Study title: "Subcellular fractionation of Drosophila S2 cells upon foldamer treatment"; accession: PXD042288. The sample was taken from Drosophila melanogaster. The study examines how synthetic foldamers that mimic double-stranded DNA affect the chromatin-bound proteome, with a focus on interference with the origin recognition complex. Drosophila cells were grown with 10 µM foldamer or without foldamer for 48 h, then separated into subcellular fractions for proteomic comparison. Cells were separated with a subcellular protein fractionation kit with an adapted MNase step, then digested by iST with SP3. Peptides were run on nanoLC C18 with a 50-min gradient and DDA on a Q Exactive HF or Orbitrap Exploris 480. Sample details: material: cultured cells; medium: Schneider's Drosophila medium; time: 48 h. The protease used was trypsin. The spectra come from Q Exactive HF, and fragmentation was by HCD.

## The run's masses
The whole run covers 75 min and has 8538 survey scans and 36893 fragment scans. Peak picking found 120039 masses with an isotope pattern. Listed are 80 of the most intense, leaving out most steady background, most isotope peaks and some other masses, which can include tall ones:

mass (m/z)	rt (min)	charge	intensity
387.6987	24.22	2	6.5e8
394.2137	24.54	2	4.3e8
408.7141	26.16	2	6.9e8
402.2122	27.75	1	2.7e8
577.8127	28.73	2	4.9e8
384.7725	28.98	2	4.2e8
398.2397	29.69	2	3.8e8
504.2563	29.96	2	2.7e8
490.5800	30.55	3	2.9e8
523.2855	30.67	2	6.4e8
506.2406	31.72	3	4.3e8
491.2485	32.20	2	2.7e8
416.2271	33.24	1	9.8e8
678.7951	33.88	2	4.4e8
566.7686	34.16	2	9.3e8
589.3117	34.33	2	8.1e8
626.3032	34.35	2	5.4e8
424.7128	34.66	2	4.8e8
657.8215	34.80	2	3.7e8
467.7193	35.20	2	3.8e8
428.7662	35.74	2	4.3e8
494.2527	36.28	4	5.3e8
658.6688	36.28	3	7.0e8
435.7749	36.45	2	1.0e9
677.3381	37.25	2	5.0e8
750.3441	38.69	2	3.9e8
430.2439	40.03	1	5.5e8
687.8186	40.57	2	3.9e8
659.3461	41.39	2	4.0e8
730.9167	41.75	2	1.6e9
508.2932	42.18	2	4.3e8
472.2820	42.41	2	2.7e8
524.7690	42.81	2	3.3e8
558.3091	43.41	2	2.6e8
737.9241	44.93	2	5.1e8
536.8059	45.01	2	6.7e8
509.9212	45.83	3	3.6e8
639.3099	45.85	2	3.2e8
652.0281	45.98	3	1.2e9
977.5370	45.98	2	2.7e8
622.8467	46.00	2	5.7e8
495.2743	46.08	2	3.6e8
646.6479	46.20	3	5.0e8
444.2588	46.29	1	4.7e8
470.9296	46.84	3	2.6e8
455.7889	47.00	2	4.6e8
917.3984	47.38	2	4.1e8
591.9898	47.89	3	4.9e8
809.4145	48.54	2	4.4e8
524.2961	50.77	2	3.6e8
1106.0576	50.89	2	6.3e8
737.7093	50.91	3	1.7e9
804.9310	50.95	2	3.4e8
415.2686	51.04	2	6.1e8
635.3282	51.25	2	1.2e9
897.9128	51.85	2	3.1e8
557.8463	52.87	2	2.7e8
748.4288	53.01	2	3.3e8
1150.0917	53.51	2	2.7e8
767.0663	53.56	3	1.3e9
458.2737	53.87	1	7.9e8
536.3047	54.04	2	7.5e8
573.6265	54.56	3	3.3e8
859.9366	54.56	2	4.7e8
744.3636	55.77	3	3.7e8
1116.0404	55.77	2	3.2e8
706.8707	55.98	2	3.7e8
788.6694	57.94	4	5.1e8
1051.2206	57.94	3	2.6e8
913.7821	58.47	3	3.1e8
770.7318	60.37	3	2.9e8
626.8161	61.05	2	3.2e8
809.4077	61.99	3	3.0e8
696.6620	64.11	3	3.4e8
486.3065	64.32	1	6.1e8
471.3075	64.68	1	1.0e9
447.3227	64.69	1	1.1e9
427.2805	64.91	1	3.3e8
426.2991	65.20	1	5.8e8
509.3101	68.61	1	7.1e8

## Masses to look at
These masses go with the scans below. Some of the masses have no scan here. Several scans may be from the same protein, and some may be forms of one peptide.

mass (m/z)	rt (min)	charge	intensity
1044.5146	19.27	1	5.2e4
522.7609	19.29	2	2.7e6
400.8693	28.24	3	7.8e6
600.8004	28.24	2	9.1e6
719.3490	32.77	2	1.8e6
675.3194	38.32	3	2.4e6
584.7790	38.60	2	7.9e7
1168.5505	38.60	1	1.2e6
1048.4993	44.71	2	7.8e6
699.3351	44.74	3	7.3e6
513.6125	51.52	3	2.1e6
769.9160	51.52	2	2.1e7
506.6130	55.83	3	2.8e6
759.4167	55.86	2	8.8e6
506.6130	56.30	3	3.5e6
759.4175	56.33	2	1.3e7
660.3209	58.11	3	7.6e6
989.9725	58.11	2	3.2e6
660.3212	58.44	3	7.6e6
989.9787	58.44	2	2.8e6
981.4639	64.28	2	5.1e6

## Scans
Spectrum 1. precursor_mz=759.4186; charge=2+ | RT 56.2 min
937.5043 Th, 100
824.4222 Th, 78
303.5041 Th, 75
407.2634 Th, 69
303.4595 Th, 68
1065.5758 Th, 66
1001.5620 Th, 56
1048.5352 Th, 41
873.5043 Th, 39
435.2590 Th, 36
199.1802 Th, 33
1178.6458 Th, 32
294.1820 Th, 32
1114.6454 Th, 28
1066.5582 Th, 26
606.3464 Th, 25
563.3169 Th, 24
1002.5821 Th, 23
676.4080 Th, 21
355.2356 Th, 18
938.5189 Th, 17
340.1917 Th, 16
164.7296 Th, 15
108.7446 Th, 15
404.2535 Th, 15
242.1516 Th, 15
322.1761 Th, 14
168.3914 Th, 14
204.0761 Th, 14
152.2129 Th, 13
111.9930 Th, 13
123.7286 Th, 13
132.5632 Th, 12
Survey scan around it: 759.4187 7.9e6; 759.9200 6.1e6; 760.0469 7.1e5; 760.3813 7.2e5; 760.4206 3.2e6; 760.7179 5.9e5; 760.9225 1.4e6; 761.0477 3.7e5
Peaks accounted for:
404.2535,y4
606.3464,y6
824.4222,y8
937.5043,y9
1065.5758,y10
1178.6458,y11
340.1917,b3
873.5043,y9-CH4SO
1001.5620,y10-CH4SO
1048.5352,y10-NH3
1114.6454,y11-CH4SO
322.1761,b3-H2O
435.2590,b4-H2O
563.3169,b5-H2O
676.4080,b6-H2O
242.1516,internal IQ
355.2356,internal LIQ
Call: EPLIQIAM(ox)TTLGSK (confidence 90%)
From: T-complex protein 1 subunit epsilon (CCT5, Q7KKI0)

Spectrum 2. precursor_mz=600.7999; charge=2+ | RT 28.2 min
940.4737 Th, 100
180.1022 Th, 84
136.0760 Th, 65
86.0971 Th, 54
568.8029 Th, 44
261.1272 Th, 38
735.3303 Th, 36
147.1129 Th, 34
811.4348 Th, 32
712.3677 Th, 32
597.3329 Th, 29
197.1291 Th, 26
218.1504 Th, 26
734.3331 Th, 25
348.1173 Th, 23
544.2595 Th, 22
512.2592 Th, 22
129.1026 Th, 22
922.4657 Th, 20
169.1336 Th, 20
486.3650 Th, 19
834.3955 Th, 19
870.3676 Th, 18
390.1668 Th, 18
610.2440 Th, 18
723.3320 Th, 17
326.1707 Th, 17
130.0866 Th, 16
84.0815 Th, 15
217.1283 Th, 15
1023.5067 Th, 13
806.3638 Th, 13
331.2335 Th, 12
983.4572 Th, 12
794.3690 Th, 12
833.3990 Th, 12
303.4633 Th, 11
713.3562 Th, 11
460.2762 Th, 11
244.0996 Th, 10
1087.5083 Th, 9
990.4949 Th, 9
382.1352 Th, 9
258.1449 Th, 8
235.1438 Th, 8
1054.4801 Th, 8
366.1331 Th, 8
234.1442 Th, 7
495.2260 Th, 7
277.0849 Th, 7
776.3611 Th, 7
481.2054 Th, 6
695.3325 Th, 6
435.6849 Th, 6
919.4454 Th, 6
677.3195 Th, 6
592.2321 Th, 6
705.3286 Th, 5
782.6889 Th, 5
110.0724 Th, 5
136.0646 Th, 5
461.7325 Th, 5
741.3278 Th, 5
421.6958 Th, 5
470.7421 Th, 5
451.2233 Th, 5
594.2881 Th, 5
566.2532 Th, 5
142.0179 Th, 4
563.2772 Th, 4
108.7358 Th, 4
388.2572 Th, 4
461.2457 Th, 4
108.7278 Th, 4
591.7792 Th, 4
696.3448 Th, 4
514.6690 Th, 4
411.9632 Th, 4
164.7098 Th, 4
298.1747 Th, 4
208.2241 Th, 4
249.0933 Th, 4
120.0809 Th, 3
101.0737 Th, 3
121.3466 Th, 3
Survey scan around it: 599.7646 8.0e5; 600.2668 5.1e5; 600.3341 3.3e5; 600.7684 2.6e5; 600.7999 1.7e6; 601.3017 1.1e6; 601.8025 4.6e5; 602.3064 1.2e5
Peaks accounted for:
147.1129,y1
218.1504,y2
331.2335,y3
460.2762,y4
597.3329,y5
712.3677,y6
811.4348,y7
940.4737,y8
470.7421,y8++
1087.5083,y9
544.2595,y9++
261.1272,b2
390.1668,b3
741.3278,b6
870.3676,b7
435.6849,b7++
983.4572,b8
1054.4801,b9
129.1026,y1-H2O
130.0866,y1-NH3
695.3325,y6-NH3
922.4657,y8-H2O
461.7325,y8-H2O++
1023.5067,y9-CH4SO
512.2592,y9-CH4SO++
197.1291,b2-CH4SO
326.1707,b3-CH4SO
806.3638,b7-CH4SO
990.4949,b9-CH4SO
568.8029,parent-CH4SO++
277.0849,internal M(ox)E
382.1352,internal DHE
481.2054,internal EVDH
84.0815,Imm-K-NH3
86.0971,Imm-L/I
110.0724,Imm-H
Call: LM(ox)EVDHEIAK (confidence 99%)
From: T-complex protein 1 subunit epsilon (CCT5, Q7KKI0)

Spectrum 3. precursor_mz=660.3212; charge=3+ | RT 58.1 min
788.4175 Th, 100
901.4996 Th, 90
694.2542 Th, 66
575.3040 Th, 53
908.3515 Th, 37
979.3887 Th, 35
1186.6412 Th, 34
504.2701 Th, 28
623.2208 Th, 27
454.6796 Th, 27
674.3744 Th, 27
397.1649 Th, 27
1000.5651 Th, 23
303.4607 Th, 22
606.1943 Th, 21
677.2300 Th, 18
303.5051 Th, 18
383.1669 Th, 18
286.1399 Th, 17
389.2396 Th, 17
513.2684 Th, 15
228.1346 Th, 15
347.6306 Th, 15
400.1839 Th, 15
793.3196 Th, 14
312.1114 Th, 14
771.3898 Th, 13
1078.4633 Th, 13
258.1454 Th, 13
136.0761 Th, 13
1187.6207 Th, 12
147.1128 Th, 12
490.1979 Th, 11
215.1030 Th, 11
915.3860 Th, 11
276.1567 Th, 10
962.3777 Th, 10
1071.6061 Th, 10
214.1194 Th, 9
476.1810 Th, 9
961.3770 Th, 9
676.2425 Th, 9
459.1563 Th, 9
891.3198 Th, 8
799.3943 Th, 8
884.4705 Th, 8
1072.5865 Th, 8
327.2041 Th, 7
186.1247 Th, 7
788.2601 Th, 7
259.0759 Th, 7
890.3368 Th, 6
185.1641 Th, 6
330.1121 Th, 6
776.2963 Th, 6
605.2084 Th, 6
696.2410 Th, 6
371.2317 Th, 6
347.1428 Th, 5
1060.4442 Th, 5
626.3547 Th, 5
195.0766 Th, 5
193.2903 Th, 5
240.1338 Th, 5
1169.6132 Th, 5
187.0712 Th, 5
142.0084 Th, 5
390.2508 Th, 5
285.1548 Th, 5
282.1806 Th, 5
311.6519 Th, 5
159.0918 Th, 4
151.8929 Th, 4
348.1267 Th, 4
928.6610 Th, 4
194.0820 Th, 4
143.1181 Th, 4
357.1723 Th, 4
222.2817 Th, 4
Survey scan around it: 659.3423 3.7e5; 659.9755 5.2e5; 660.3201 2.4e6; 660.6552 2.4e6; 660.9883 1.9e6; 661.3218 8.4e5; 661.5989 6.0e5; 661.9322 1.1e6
Peaks accounted for:
147.1128,y1
276.1567,y2
389.2396,y3
504.2701,y4
575.3040,y5
674.3744,y6
788.4175,y7
901.4996,y8
1000.5651,y9
1071.6061,y10
1186.6412,y11
347.1428,b3
476.1810,b4
623.2208,b5
694.2542,b6
793.3196,b7
908.3515,b8
979.3887,b9
1078.4633,b10
258.1454,y2-H2O
371.2317,y3-H2O
771.3898,y7-NH3
884.4705,y8-NH3
1169.6132,y11-NH3
259.0759,b2-NH3
330.1121,b3-NH3
459.1563,b4-NH3
605.2084,b5-H2O
606.1943,b5-NH3
676.2425,b6-H2O
677.2300,b6-NH3
776.2963,b7-NH3
890.3368,b8-H2O
891.3198,b8-NH3
915.3860,b9-CH4SO
961.3770,b9-H2O
962.3777,b9-NH3
1060.4442,b10-H2O
186.1247,internal NV-CO
187.0712,internal DA
214.1194,internal NV
215.1030,internal VD
228.1346,internal LN
285.1548,internal NVA
286.1399,internal AVD
327.2041,internal VLN
400.1839,internal NVAD
Call: QM(ox)AEM(ox)AVDAVLNVADIEK (confidence 99%)
From: T-complex protein 1 subunit epsilon (CCT5, Q7KKI0)

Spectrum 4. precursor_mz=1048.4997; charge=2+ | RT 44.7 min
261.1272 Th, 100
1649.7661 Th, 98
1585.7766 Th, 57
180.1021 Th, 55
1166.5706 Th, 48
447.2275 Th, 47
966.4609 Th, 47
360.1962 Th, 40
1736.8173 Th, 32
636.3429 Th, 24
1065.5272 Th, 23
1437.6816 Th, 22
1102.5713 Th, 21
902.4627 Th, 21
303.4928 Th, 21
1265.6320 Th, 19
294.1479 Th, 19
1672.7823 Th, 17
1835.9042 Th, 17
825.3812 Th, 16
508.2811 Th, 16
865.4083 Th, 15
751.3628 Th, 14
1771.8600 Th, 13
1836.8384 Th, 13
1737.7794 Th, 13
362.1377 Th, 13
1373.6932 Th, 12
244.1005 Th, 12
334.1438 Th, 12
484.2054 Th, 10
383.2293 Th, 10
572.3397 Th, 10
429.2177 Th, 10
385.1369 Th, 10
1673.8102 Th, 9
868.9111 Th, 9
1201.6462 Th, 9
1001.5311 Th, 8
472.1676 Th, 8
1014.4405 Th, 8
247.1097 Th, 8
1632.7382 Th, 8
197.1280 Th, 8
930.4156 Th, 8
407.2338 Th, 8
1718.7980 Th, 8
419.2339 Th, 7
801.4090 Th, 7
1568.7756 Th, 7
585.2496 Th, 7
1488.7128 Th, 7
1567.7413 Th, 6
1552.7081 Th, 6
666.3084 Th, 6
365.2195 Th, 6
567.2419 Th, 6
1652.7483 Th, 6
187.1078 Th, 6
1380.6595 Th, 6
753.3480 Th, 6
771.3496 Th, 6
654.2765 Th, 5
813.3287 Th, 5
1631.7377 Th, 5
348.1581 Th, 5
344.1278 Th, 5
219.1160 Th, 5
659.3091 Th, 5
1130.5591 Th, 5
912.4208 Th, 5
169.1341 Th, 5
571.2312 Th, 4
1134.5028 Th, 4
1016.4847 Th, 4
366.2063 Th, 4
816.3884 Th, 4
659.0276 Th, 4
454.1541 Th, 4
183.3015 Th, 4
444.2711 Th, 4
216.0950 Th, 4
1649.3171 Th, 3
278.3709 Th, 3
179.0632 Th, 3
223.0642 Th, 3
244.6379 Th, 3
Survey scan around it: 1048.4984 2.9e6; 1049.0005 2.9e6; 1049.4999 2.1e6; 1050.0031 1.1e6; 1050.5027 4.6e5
Peaks accounted for:
294.1479,y2
407.2338,y3
508.2811,y4
636.3429,y6
751.3628,y7
865.4083,y8
966.4609,y9
1065.5272,y10
1166.5706,y11
1265.6320,y12
1380.6595,y13
1437.6816,y14
1552.7081,y15
1649.7661,y16
825.3812,y16++
1736.8173,y17
868.9111,y17++
1835.9042,y18
261.1272,b2
360.1962,b3
447.2275,b4
659.3091,b6
930.4156,b9
1130.5591,b11
572.3397,y6-CH4SO
801.4090,y8-CH4SO
902.4627,y9-CH4SO
1001.5311,y10-CH4SO
1102.5713,y11-CH4SO
1201.6462,y12-CH4SO
1373.6932,y14-CH4SO
1488.7128,y15-CH4SO
1585.7766,y16-CH4SO
1631.7377,y16-H2O
1632.7382,y16-NH3
816.3884,y16-H2O++
1718.7980,y17-H2O
197.1280,b2-CH4SO
383.2293,b4-CH4SO
429.2177,b4-H2O
813.3287,b8-H2O
912.4208,b9-H2O
419.2339,a4
187.1078,internal VS
219.1160,internal M(ox)V-CO
247.1097,internal M(ox)V
334.1438,internal M(ox)VS
385.1369,internal PDGD
484.2054,internal PDGDV
585.2496,internal PDGDVT
Call: IM(ox)VSPDGDVTVTNDGATIM(ox)K (confidence 99%)
From: T-complex protein 1 subunit epsilon (CCT5, Q7KKI0)

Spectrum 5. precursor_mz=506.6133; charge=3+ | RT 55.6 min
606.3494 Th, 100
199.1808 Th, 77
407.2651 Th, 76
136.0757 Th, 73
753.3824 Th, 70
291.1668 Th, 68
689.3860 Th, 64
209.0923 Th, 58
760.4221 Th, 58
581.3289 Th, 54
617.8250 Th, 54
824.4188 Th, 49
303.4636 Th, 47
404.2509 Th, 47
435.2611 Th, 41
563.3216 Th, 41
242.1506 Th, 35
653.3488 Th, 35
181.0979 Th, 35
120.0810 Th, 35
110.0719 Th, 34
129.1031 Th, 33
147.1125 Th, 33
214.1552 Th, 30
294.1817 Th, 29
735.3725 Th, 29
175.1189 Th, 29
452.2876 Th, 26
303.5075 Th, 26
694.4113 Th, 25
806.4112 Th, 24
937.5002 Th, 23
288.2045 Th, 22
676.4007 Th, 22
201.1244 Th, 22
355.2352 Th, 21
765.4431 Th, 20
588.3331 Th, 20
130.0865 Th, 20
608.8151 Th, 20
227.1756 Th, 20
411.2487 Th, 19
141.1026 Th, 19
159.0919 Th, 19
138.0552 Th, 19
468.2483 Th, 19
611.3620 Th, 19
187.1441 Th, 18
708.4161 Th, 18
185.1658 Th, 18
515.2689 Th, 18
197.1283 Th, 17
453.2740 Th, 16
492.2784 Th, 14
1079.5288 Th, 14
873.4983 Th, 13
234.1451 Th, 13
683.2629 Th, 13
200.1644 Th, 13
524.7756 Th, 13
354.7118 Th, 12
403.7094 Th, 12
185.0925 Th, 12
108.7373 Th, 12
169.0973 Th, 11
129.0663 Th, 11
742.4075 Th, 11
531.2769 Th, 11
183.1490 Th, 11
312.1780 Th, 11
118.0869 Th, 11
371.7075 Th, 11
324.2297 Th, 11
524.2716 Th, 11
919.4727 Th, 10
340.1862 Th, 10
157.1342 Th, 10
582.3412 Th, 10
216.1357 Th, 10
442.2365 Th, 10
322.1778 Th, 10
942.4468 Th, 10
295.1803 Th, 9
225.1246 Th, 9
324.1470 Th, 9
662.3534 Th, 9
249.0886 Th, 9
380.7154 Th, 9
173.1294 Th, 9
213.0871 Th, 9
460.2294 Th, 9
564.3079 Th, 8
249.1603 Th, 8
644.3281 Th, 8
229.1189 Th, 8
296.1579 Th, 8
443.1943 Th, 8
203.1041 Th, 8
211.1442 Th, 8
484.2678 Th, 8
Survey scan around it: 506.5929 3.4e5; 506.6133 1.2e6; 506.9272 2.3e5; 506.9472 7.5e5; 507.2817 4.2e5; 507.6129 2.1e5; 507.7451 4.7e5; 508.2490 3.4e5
Same neutral mass as scan 1, at another charge. The peaks in common include scan 1's b3, y4, y6, y8 and y9.
Peaks accounted for:
147.1125,y1
234.1451,y2
291.1668,y3
404.2509,y4
606.3494,y6
753.3824,y7
824.4188,y8
937.5002,y9
340.1862,b3
453.2740,b4
581.3289,b5
694.4113,b6
765.4431,b7
129.1031,y1-H2O
130.0865,y1-NH3
216.1357,y2-H2O
588.3331,y6-H2O
689.3860,y7-CH4SO
735.3725,y7-H2O
760.4221,y8-CH4SO
806.4112,y8-H2O
403.7094,y8-H2O++
524.2716,y10-H2O++
524.7756,y10-NH3++
209.0923,b2-H2O
322.1778,b3-H2O
435.2611,b4-H2O
563.3216,b5-H2O
564.3079,b5-NH3
676.4007,b6-H2O
324.2297,internal PLI
355.2352,internal LIQ
452.2876,internal PLIQ
Call: EPLIQIAM(ox)TTLGSK (confidence 99%)
From: T-complex protein 1 subunit epsilon (CCT5, Q7KKI0)

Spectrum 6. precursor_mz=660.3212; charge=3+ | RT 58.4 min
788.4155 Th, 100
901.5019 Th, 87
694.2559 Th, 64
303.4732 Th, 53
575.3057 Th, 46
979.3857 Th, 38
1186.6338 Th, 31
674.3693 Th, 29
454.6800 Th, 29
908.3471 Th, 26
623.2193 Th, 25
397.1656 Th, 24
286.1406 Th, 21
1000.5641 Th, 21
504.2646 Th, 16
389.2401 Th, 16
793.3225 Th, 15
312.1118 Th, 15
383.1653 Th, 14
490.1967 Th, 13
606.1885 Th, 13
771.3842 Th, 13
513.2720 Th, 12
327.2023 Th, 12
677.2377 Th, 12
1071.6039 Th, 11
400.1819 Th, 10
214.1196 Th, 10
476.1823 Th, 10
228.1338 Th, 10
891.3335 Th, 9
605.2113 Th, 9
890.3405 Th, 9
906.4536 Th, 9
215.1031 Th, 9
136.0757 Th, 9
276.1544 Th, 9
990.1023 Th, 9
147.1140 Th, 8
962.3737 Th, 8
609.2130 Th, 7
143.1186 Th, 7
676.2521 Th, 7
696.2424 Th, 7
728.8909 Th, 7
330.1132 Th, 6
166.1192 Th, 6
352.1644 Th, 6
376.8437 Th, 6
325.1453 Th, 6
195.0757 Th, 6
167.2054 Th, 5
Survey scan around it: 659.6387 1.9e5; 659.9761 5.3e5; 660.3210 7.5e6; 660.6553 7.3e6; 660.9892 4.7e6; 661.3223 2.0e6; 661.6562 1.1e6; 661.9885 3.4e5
The same precursor as scan 3 and at about the same time. Shared peaks include that scan's y4, y5, y6, y7, y8, y9, y10 and y11.
Peaks accounted for:
147.1140,y1
276.1544,y2
389.2401,y3
504.2646,y4
575.3057,y5
674.3693,y6
788.4155,y7
901.5019,y8
1000.5641,y9
1071.6039,y10
1186.6338,y11
476.1823,b4
623.2193,b5
694.2559,b6
793.3225,b7
908.3471,b8
979.3857,b9
771.3842,y7-NH3
330.1132,b3-NH3
605.2113,b5-H2O
606.1885,b5-NH3
676.2521,b6-H2O
677.2377,b6-NH3
890.3405,b8-H2O
891.3335,b8-NH3
962.3737,b9-NH3
214.1196,internal NV
215.1031,internal VD
228.1338,internal LN
286.1406,internal AVD
327.2023,internal VLN
400.1819,internal NVAD
Call: QM(ox)AEM(ox)AVDAVLNVADIEK (confidence 99%)
From: T-complex protein 1 subunit epsilon (CCT5, Q7KKI0)

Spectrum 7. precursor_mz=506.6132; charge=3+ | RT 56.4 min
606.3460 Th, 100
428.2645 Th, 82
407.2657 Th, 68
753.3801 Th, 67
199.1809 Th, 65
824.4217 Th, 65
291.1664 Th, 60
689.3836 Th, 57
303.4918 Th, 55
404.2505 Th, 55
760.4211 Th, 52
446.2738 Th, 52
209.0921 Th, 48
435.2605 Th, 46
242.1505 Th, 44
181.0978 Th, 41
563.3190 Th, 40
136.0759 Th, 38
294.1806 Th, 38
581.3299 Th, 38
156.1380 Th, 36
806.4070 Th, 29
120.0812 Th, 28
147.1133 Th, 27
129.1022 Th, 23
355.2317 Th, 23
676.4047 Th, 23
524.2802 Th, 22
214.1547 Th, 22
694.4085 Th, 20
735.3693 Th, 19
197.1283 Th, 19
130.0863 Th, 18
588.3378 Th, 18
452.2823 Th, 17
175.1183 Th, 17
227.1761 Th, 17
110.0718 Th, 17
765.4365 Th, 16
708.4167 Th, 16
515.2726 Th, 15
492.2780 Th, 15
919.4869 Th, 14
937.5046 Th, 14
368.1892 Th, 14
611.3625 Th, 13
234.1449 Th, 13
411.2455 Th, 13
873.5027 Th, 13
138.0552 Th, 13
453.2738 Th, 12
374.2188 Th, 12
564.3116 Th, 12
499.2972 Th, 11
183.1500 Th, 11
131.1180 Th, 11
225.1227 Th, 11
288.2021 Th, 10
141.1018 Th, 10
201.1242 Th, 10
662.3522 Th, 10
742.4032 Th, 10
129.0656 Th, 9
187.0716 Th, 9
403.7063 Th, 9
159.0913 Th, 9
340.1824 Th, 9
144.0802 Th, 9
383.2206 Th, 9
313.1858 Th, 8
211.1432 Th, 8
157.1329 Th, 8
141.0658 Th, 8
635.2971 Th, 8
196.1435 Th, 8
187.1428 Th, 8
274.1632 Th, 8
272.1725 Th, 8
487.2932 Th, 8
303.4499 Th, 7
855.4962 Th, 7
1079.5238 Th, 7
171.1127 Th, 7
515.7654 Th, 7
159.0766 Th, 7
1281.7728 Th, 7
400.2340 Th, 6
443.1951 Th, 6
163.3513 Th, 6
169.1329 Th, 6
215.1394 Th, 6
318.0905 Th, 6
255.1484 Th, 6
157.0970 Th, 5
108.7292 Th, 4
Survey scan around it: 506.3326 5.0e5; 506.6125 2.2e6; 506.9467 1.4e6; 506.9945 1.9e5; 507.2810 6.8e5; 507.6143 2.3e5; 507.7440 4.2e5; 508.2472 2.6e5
Same precursor as scan 5. Shared peaks include that scan's y1, y2, y3, y4, y6, y7, y8 and y9.
Peaks accounted for:
147.1133,y1
234.1449,y2
291.1664,y3
404.2505,y4
606.3460,y6
753.3801,y7
824.4217,y8
937.5046,y9
340.1824,b3
453.2738,b4
581.3299,b5
694.4085,b6
129.1022,y1-H2O
130.0863,y1-NH3
487.2932,y5-H2O
588.3378,y6-H2O
689.3836,y7-CH4SO
735.3693,y7-H2O
368.1892,y7-H2O++
760.4211,y8-CH4SO
806.4070,y8-H2O
403.7063,y8-H2O++
873.5027,y9-CH4SO
919.4869,y9-H2O
524.2802,y10-H2O++
209.0921,b2-H2O
435.2605,b4-H2O
563.3190,b5-H2O
676.4047,b6-H2O
313.1858,internal QIA
355.2317,internal LIQ
Call: EPLIQIAM(ox)TTLGSK (confidence 99%)
From: T-complex protein 1 subunit epsilon (CCT5, Q7KKI0)

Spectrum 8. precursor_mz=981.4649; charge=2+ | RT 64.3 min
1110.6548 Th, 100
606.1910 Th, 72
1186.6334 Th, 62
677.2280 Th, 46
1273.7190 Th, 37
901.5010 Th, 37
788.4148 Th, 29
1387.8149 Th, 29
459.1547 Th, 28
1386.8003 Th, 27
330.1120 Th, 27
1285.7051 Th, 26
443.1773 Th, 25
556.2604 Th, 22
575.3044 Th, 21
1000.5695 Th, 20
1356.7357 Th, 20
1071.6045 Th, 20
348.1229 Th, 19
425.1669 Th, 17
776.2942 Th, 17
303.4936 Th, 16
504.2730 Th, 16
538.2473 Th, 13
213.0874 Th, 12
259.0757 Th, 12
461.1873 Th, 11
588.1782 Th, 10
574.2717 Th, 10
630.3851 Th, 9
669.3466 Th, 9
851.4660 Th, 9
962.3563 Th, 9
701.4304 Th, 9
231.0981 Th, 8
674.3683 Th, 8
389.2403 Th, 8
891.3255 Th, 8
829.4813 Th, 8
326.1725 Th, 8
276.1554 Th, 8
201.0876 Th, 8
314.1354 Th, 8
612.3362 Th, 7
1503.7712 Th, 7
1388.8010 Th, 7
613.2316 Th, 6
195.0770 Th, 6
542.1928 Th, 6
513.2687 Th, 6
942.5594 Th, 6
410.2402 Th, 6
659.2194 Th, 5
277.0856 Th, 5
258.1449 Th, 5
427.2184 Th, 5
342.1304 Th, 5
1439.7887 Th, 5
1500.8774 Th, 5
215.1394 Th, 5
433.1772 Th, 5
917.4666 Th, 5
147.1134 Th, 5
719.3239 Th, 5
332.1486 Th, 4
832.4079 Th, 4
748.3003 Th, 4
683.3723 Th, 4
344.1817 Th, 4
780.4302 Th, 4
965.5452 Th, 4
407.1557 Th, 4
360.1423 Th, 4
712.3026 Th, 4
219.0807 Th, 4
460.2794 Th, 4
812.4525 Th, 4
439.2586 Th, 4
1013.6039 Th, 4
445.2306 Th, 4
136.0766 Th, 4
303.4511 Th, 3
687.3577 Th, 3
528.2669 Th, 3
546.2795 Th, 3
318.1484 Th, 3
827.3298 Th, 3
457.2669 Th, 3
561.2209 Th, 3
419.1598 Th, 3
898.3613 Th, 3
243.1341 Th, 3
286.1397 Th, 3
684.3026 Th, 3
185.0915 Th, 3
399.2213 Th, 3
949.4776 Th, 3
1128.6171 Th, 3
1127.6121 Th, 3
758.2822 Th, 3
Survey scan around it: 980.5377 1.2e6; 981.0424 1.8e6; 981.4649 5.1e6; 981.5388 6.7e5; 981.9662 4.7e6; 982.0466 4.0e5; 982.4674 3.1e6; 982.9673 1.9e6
Against scan 3, the neutral mass is about 17.03 Da lighter. Recurring here: that scan's y4, y5, y6, y7, y8, y9, y10 and y11. Moved by the same mass: that scan's b3 to 330.1120, b4 to 459.1547, b5 to 606.1910, b6 to 677.2280, b7 to 776.2942.
Peaks accounted for:
147.1134,y1
276.1554,y2
389.2403,y3
504.2730,y4
575.3044,y5
674.3683,y6
788.4148,y7
901.5010,y8
1000.5695,y9
1071.6045,y10
1186.6334,y11
1285.7051,y12
1356.7357,y13
1503.7712,y14
259.0757,b2
330.1120,b3
459.1547,b4
606.1910,b5
677.2280,b6
776.2942,b7
891.3255,b8
962.3563,b9
258.1449,y2-H2O
195.0770,b2-CH4SO
542.1928,b5-CH4SO
588.1782,b5-H2O
613.2316,b6-CH4SO
659.2194,b6-H2O
712.3026,b7-CH4SO
758.2822,b7-H2O
827.3298,b8-CH4SO
898.3613,b9-CH4SO
748.3003,a7
201.0876,internal AE
215.1394,internal IE-CO
219.0807,internal M(ox)A
243.1341,internal IE
277.0856,internal EM(ox)
286.1397,internal AVD
318.1484,internal M(ox)AV
348.1229,internal M(ox)AE
399.2213,internal DAVL
419.1598,internal AEM(ox)A
433.1772,internal M(ox)AVD
Call: (pyro)-QM(ox)AEM(ox)AVDAVLNVADIEK (confidence 99%)
From: T-complex protein 1 subunit epsilon (CCT5, Q7KKI0)
Likely also present: ETETILYPAIQAGLEALK, charge 2, m/z 980.54; its peaks: b2 231.0981, b3 360.1423, y4 460.2794, b4 461.1873, b5 574.2717, y6 630.3851, b6 687.3577, y8 829.4813, y9 942.5594, y10 1013.6039, y11 1110.6548, y12 1273.7190, y13 1386.8003

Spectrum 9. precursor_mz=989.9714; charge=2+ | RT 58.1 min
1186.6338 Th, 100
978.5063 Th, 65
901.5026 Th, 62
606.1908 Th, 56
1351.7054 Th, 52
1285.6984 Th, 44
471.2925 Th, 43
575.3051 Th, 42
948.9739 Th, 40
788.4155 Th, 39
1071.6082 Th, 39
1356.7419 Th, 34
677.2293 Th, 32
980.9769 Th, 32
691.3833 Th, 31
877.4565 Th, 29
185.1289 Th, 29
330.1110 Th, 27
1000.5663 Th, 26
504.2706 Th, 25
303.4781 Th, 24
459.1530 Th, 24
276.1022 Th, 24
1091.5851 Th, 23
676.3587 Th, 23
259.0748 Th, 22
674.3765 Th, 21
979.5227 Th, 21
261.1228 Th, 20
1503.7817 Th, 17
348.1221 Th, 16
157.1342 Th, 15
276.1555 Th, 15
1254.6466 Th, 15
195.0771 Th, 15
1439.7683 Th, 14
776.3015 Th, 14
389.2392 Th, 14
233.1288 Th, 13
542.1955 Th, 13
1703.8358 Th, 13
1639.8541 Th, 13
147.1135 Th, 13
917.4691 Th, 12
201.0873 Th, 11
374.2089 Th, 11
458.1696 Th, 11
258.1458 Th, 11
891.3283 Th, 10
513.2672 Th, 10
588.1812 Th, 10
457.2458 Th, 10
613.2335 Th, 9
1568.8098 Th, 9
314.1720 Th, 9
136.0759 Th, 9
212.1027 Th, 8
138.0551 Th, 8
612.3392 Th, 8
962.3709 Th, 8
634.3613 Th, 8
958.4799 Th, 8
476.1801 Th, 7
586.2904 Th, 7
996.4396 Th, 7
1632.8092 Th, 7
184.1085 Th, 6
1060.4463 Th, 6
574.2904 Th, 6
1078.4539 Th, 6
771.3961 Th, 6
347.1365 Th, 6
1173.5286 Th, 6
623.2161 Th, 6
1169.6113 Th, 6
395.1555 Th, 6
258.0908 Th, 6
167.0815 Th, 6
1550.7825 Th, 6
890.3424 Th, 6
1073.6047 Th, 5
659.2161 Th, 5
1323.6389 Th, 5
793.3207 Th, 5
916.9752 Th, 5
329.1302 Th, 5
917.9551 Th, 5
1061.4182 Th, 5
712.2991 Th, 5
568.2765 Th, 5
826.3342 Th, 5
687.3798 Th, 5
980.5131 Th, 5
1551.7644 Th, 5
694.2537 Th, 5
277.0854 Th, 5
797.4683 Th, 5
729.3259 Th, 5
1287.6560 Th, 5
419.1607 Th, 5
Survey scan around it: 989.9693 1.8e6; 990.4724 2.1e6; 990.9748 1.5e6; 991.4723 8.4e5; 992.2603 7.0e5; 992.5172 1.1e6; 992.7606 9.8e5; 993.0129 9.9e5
The same neutral mass as scan 3, at another charge and at about the same time. The peaks in common include scan 3's y4, y5, y6, y7, y8, y9, y10 and y11.
Peaks accounted for:
147.1135,y1
276.1555,y2
389.2392,y3
504.2706,y4
575.3051,y5
674.3765,y6
788.4155,y7
901.5026,y8
1000.5663,y9
1071.6082,y10
1186.6338,y11
1285.6984,y12
1356.7419,y13
1503.7817,y14
1632.8092,y15
1703.8358,y16
276.1022,b2
347.1365,b3
476.1801,b4
623.2161,b5
694.2537,b6
793.3207,b7
1078.4539,b10
258.1458,y2-H2O
771.3961,y7-NH3
1169.6113,y11-NH3
1439.7683,y14-CH4SO
1568.8098,y15-CH4SO
1639.8541,y16-CH4SO
212.1027,b2-CH4SO
258.0908,b2-H2O
259.0748,b2-NH3
329.1302,b3-H2O
330.1110,b3-NH3
458.1696,b4-H2O
459.1530,b4-NH3
606.1908,b5-NH3
677.2293,b6-NH3
729.3259,b7-CH4SO
776.3015,b7-NH3
890.3424,b8-H2O
891.3283,b8-NH3
962.3709,b9-NH3
1060.4463,b10-H2O
1061.4182,b10-NH3
1173.5286,b11-H2O
980.9769,parent-H2O++
201.0873,internal AE
277.0854,internal EM(ox)
348.1221,internal M(ox)AE
419.1607,internal AEM(ox)A
Call: QM(ox)AEM(ox)AVDAVLNVADIEK (confidence 90%)
From: T-complex protein 1 subunit epsilon (CCT5, Q7KKI0)

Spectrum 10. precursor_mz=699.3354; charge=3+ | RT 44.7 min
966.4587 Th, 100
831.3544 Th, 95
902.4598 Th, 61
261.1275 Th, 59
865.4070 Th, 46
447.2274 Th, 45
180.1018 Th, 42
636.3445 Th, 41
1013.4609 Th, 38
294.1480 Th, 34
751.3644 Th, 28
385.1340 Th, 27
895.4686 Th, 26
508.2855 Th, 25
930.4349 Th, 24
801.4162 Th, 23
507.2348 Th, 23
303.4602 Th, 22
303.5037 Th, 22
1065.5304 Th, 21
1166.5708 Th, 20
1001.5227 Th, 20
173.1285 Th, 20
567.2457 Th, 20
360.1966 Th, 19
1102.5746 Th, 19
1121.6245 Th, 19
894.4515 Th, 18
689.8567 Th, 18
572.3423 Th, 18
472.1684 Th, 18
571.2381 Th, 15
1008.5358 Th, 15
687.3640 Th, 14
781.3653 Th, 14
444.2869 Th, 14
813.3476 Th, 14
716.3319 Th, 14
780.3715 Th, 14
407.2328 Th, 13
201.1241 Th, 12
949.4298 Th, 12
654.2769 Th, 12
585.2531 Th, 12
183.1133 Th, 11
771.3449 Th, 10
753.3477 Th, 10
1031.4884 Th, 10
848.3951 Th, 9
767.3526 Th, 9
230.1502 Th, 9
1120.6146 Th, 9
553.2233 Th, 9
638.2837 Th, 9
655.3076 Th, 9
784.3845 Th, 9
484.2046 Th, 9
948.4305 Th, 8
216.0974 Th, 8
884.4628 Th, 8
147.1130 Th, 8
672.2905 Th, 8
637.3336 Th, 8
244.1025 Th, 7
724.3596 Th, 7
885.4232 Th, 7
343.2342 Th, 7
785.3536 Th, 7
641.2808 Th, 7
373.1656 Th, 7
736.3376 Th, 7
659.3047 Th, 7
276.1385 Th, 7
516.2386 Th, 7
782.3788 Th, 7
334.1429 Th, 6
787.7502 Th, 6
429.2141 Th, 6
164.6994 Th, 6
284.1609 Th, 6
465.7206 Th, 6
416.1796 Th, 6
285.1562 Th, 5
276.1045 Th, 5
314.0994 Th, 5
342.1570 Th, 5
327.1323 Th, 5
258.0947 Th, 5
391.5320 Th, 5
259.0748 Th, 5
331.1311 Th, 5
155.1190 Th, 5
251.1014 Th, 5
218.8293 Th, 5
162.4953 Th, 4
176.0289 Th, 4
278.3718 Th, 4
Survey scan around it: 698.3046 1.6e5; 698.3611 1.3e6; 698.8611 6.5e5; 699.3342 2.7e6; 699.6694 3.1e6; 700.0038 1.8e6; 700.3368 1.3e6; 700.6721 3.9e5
The same neutral mass as scan 4, in a different charge state and at about the same time. Recurring here: that scan's y3, y4, y6, y7, y8, y9, y10 and y11.
Peaks accounted for:
147.1130,y1
294.1480,y2
407.2328,y3
508.2855,y4
636.3445,y6
751.3644,y7
865.4070,y8
966.4587,y9
1065.5304,y10
1166.5708,y11
261.1275,b2
360.1966,b3
447.2274,b4
659.3047,b6
716.3319,b7
831.3544,b8
930.4349,b9
1031.4884,b10
230.1502,y2-CH4SO
276.1385,y2-H2O
343.2342,y3-CH4SO
572.3423,y6-CH4SO
687.3640,y7-CH4SO
801.4162,y8-CH4SO
848.3951,y8-NH3
902.4598,y9-CH4SO
948.4305,y9-H2O
949.4298,y9-NH3
1001.5227,y10-CH4SO
1102.5746,y11-CH4SO
429.2141,b4-H2O
813.3476,b8-H2O
1013.4609,b10-H2O
173.1285,internal VT-CO
183.1133,internal VT-H2O
201.1241,internal VT
216.0974,internal TN
284.1609,internal VSP
334.1429,internal M(ox)VS
385.1340,internal PDGD
484.2046,internal PDGDV
585.2531,internal PDGDVT
Call: IM(ox)VSPDGDVTVTNDGATIM(ox)K (confidence 99%)
From: T-complex protein 1 subunit epsilon (CCT5, Q7KKI0)

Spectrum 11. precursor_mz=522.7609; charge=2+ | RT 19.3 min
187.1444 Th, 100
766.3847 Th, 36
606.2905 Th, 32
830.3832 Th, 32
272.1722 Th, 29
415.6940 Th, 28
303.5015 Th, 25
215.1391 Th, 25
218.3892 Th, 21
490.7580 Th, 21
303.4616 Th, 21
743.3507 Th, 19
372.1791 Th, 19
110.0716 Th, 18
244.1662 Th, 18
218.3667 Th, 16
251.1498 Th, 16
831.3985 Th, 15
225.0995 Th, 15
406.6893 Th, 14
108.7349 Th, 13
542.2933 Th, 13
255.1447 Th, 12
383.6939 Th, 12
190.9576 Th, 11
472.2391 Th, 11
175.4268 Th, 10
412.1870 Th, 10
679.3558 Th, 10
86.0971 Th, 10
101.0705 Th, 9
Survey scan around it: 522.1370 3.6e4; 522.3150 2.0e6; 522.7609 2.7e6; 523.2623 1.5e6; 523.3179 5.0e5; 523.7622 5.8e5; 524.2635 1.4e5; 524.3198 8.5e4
Peaks accounted for:
244.1662,y2
606.2905,y5
743.3507,y6
372.1791,y6++
830.3832,y7
415.6940,y7++
472.2391,y8++
215.1391,b2
542.2933,y5-CH4SO
679.3558,y6-CH4SO
766.3847,y7-CH4SO
383.6939,y7-CH4SO++
406.6893,y7-H2O++
187.1444,a2
490.7580,parent-CH4SO++
225.0995,internal SH
86.0971,Imm-L/I
101.0705,Imm-Q
110.0716,Imm-H
Call: TLSHSQM(ox)PK (confidence 99%)
From: T-complex protein 1 subunit epsilon (CCT5, Q7KKI0)

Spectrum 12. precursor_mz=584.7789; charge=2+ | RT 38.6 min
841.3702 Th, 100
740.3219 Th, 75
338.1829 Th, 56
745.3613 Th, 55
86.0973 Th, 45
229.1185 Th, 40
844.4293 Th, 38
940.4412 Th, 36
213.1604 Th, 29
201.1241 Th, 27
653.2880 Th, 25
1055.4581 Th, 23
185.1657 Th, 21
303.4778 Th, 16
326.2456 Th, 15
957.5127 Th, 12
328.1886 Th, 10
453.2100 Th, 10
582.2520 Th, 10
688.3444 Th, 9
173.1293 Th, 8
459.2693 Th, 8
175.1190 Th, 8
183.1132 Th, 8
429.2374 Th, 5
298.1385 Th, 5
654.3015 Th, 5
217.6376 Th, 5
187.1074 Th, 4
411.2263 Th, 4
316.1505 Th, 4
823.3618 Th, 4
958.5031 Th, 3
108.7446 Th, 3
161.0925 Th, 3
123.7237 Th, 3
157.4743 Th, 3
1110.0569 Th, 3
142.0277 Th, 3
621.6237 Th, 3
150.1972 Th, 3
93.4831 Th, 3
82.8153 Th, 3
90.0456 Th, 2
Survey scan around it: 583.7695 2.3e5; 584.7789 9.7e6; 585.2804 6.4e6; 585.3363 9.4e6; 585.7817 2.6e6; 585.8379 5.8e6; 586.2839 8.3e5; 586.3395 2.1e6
Peaks accounted for:
175.1190,y1
338.1829,y2
453.2100,y3
582.2520,y4
653.2880,y5
740.3219,y6
841.3702,y7
940.4412,y8
1055.4581,y9
229.1185,b2
328.1886,b3
429.2374,b4
823.3618,y7-H2O
411.2263,b4-H2O
201.1241,a2
298.1385,internal DVT-H2O
316.1505,internal DVT
86.0973,Imm-L/I
Call: LDVTSAEDYR (confidence 99%)
From: T-complex protein 1 subunit epsilon (CCT5, Q7KKI0)
Likely also present: VLIVGGGDGGVAR, charge 2, m/z 585.34; its peaks: b2 213.1604, b3 326.2456, y5 459.2693, y9 745.3613, y10 844.4293, y11 957.5127

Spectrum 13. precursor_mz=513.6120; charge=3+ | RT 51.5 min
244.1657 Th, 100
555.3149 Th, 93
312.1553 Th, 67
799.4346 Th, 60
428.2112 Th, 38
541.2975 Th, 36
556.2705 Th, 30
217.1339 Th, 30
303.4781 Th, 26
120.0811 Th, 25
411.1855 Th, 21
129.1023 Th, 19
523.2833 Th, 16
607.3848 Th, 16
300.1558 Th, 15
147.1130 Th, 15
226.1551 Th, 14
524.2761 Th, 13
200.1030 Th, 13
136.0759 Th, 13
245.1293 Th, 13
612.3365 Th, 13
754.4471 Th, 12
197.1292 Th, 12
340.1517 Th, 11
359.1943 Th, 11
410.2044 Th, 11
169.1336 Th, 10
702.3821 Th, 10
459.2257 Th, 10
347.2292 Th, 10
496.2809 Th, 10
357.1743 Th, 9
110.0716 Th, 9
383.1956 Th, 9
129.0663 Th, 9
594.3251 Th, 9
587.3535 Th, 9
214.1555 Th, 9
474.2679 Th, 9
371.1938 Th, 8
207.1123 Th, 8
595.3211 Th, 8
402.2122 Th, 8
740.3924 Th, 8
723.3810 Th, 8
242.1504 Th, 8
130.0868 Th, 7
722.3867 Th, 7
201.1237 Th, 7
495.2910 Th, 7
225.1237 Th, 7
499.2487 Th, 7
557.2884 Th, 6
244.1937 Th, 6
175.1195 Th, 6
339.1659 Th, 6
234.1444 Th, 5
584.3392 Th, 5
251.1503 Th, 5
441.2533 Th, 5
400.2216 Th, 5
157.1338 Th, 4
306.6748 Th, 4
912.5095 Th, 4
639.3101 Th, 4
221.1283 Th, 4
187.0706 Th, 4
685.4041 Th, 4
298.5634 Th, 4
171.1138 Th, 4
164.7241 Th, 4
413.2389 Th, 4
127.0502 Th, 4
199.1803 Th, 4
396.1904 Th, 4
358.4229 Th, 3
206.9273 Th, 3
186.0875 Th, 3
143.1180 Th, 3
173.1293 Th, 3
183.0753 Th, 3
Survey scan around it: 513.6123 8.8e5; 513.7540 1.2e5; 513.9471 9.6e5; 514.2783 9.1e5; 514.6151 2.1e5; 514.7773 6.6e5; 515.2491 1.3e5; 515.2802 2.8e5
Peaks accounted for:
147.1130,y1
244.1657,y2
359.1943,y3
555.3149,y5
702.3821,y6
799.4346,y7
400.2216,y7++
242.1504,b2
357.1743,b3
428.2112,b4
541.2975,b5
612.3365,b6
740.3924,b7
129.1023,y1-H2O
130.0868,y1-NH3
226.1551,y2-H2O
225.1237,b2-NH3
339.1659,b3-H2O
340.1517,b3-NH3
410.2044,b4-H2O
411.1855,b4-NH3
523.2833,b5-H2O
524.2761,b5-NH3
594.3251,b6-H2O
722.3867,b7-H2O
214.1555,a2
584.3392,a6
169.1336,internal PV-CO
187.0706,internal DA
197.1292,internal PV
200.1030,internal AQ
217.1339,internal PF-CO
245.1293,internal PF
300.1558,internal LDA
312.1553,internal PVD
371.1938,internal DAIA
413.2389,internal LDAI
441.2533,internal PFPV
459.2257,internal FPVD
120.0811,Imm-F
Call: QLDAIAQPFPVDPK (confidence 99%)
From: T-complex protein 1 subunit epsilon (CCT5, Q7KKI0)

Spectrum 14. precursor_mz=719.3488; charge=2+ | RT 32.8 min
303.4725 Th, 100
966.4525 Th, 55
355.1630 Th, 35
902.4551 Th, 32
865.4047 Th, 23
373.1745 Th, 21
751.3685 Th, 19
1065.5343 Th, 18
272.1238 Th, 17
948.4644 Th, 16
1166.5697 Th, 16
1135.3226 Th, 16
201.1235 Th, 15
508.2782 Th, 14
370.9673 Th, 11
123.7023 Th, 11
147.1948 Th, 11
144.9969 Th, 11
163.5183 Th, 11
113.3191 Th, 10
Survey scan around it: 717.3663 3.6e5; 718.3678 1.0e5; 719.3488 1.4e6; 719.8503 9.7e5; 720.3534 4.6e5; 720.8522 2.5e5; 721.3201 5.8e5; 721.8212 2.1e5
Relative to scan 10, the neutral mass is about 658.30 Da lighter. Recurring here: scan 10's y4, y7, y8, y9, y10 and y11.
Peaks accounted for:
508.2782,y4
751.3685,y7
865.4047,y8
966.4525,y9
1065.5343,y10
1166.5697,y11
272.1238,b3
373.1745,b4
902.4551,y9-CH4SO
355.1630,b4-H2O
201.1235,internal VT
Call: GDVTVTNDGATIM(ox)K (confidence 90%)
From: T-complex protein 1 subunit epsilon (CCT5, Q7KKI0)

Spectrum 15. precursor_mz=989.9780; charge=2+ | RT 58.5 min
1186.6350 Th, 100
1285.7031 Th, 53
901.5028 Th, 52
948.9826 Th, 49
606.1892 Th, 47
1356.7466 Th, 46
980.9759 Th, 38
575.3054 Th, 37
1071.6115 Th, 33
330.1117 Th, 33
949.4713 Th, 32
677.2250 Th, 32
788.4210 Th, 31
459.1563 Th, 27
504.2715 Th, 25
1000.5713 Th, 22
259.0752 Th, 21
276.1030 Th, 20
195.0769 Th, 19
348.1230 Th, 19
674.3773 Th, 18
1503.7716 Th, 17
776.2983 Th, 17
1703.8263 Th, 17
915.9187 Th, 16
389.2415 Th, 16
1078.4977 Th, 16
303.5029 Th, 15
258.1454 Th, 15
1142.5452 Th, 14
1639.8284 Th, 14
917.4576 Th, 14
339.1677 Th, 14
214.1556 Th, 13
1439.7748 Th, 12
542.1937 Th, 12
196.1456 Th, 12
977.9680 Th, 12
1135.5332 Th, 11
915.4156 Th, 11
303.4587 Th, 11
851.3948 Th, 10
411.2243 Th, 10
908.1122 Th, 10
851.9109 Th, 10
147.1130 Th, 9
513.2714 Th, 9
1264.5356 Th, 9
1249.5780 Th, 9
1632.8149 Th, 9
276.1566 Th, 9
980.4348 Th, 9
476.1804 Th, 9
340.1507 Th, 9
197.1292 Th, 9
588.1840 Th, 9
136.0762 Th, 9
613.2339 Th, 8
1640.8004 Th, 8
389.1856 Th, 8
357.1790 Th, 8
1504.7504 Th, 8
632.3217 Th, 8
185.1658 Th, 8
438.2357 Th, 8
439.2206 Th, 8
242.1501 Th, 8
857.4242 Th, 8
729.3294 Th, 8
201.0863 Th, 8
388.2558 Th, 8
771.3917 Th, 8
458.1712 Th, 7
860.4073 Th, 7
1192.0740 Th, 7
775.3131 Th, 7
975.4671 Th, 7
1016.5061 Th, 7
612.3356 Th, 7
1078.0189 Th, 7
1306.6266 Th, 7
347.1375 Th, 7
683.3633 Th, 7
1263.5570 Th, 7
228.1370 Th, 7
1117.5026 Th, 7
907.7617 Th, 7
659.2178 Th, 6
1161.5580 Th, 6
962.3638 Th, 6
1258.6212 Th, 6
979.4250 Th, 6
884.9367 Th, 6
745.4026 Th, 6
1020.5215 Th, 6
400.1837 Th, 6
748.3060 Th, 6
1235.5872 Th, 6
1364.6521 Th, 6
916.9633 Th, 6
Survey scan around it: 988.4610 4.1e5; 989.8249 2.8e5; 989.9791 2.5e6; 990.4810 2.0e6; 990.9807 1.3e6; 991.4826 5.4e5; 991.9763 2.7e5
Same neutral mass as scan 3, in a different charge state and at about the same time. The peaks in common include that scan's y4, y5, y6, y7, y8, y9, y10 and y11.
Peaks accounted for:
147.1130,y1
276.1566,y2
389.2415,y3
504.2715,y4
575.3054,y5
674.3773,y6
788.4210,y7
901.5028,y8
1000.5713,y9
1071.6115,y10
1186.6350,y11
1285.7031,y12
1356.7466,y13
1503.7716,y14
1632.8149,y15
276.1030,b2
347.1375,b3
476.1804,b4
1703.8263,b16
258.1454,y2-H2O
771.3917,y7-NH3
1439.7748,y14-CH4SO
259.0752,b2-NH3
330.1117,b3-NH3
458.1712,b4-H2O
459.1563,b4-NH3
606.1892,b5-NH3
677.2250,b6-NH3
729.3294,b7-CH4SO
775.3131,b7-H2O
776.2983,b7-NH3
962.3638,b9-NH3
980.9759,parent-H2O++
201.0863,internal AE
228.1370,internal LN
348.1230,internal M(ox)AE
357.1790,internal AVDA
400.1837,internal NVAD
Call: QM(ox)AEM(ox)AVDAVLNVADIEK (confidence 99%)
From: T-complex protein 1 subunit epsilon (CCT5, Q7KKI0)

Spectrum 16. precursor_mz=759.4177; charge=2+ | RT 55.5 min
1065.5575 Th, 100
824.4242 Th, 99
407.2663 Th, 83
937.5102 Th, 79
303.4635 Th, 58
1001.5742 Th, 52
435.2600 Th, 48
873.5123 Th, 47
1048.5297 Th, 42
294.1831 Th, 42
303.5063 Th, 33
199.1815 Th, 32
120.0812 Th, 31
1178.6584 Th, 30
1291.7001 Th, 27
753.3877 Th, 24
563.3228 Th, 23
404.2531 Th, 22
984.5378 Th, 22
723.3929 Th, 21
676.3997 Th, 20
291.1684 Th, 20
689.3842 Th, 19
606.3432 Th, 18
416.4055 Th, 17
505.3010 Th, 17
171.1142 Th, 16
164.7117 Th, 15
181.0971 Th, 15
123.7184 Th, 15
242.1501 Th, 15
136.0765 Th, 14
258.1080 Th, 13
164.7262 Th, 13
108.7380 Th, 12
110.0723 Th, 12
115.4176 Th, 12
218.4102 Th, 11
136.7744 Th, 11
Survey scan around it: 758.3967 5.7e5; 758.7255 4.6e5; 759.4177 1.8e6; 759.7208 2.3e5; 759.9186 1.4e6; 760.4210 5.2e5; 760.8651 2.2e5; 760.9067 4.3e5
Same precursor as scan 1. Shared peaks include that scan's y4, y8, y9 and y11.
Peaks accounted for:
291.1684,y3
404.2531,y4
505.3010,y5
753.3877,y7
824.4242,y8
937.5102,y9
1178.6584,y11
689.3842,y7-CH4SO
873.5123,y9-CH4SO
1001.5742,y10-CH4SO
435.2600,b4-H2O
563.3228,b5-H2O
171.1142,internal LG
242.1501,internal IQ
Call: EPLIQIAM(ox)TTLGSK (confidence 99%)
From: T-complex protein 1 subunit epsilon (CCT5, Q7KKI0)

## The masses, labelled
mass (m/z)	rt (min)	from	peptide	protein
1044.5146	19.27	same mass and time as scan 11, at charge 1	TLSHSQM(ox)PK	CCT5
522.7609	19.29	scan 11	TLSHSQM(ox)PK	CCT5
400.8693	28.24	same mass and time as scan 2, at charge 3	LM(ox)EVDHEIAK	CCT5
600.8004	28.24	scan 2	LM(ox)EVDHEIAK	CCT5
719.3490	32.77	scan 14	GDVTVTNDGATIM(ox)K	CCT5
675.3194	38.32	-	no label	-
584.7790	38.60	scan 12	LDVTSAEDYR	CCT5
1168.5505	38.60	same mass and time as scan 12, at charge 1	LDVTSAEDYR	CCT5
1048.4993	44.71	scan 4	IM(ox)VSPDGDVTVTNDGATIM(ox)K	CCT5
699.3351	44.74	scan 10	IM(ox)VSPDGDVTVTNDGATIM(ox)K	CCT5
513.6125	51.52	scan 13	QLDAIAQPFPVDPK	CCT5
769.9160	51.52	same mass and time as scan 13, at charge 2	QLDAIAQPFPVDPK	CCT5
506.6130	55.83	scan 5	EPLIQIAM(ox)TTLGSK	CCT5
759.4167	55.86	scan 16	EPLIQIAM(ox)TTLGSK	CCT5
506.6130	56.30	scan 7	EPLIQIAM(ox)TTLGSK	CCT5
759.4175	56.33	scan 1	EPLIQIAM(ox)TTLGSK	CCT5
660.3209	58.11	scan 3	QM(ox)AEM(ox)AVDAVLNVADIEK	CCT5
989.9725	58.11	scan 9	QM(ox)AEM(ox)AVDAVLNVADIEK	CCT5
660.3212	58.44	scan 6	QM(ox)AEM(ox)AVDAVLNVADIEK	CCT5
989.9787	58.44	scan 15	QM(ox)AEM(ox)AVDAVLNVADIEK	CCT5
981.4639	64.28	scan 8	(pyro)-QM(ox)AEM(ox)AVDAVLNVADIEK	CCT5

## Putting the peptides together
- Scans 1, 2, 3, 4, 5, 6, 7, 8, 9, 10, 11, 12, 13, 14, 15 and 16: 8 peptides of T-complex protein 1 subunit epsilon (CCT5, Q7KKI0). These scans cover residues 61-90, 148-161, 164-177, 185-202, 234-242 and 267-276 of its 542 residues.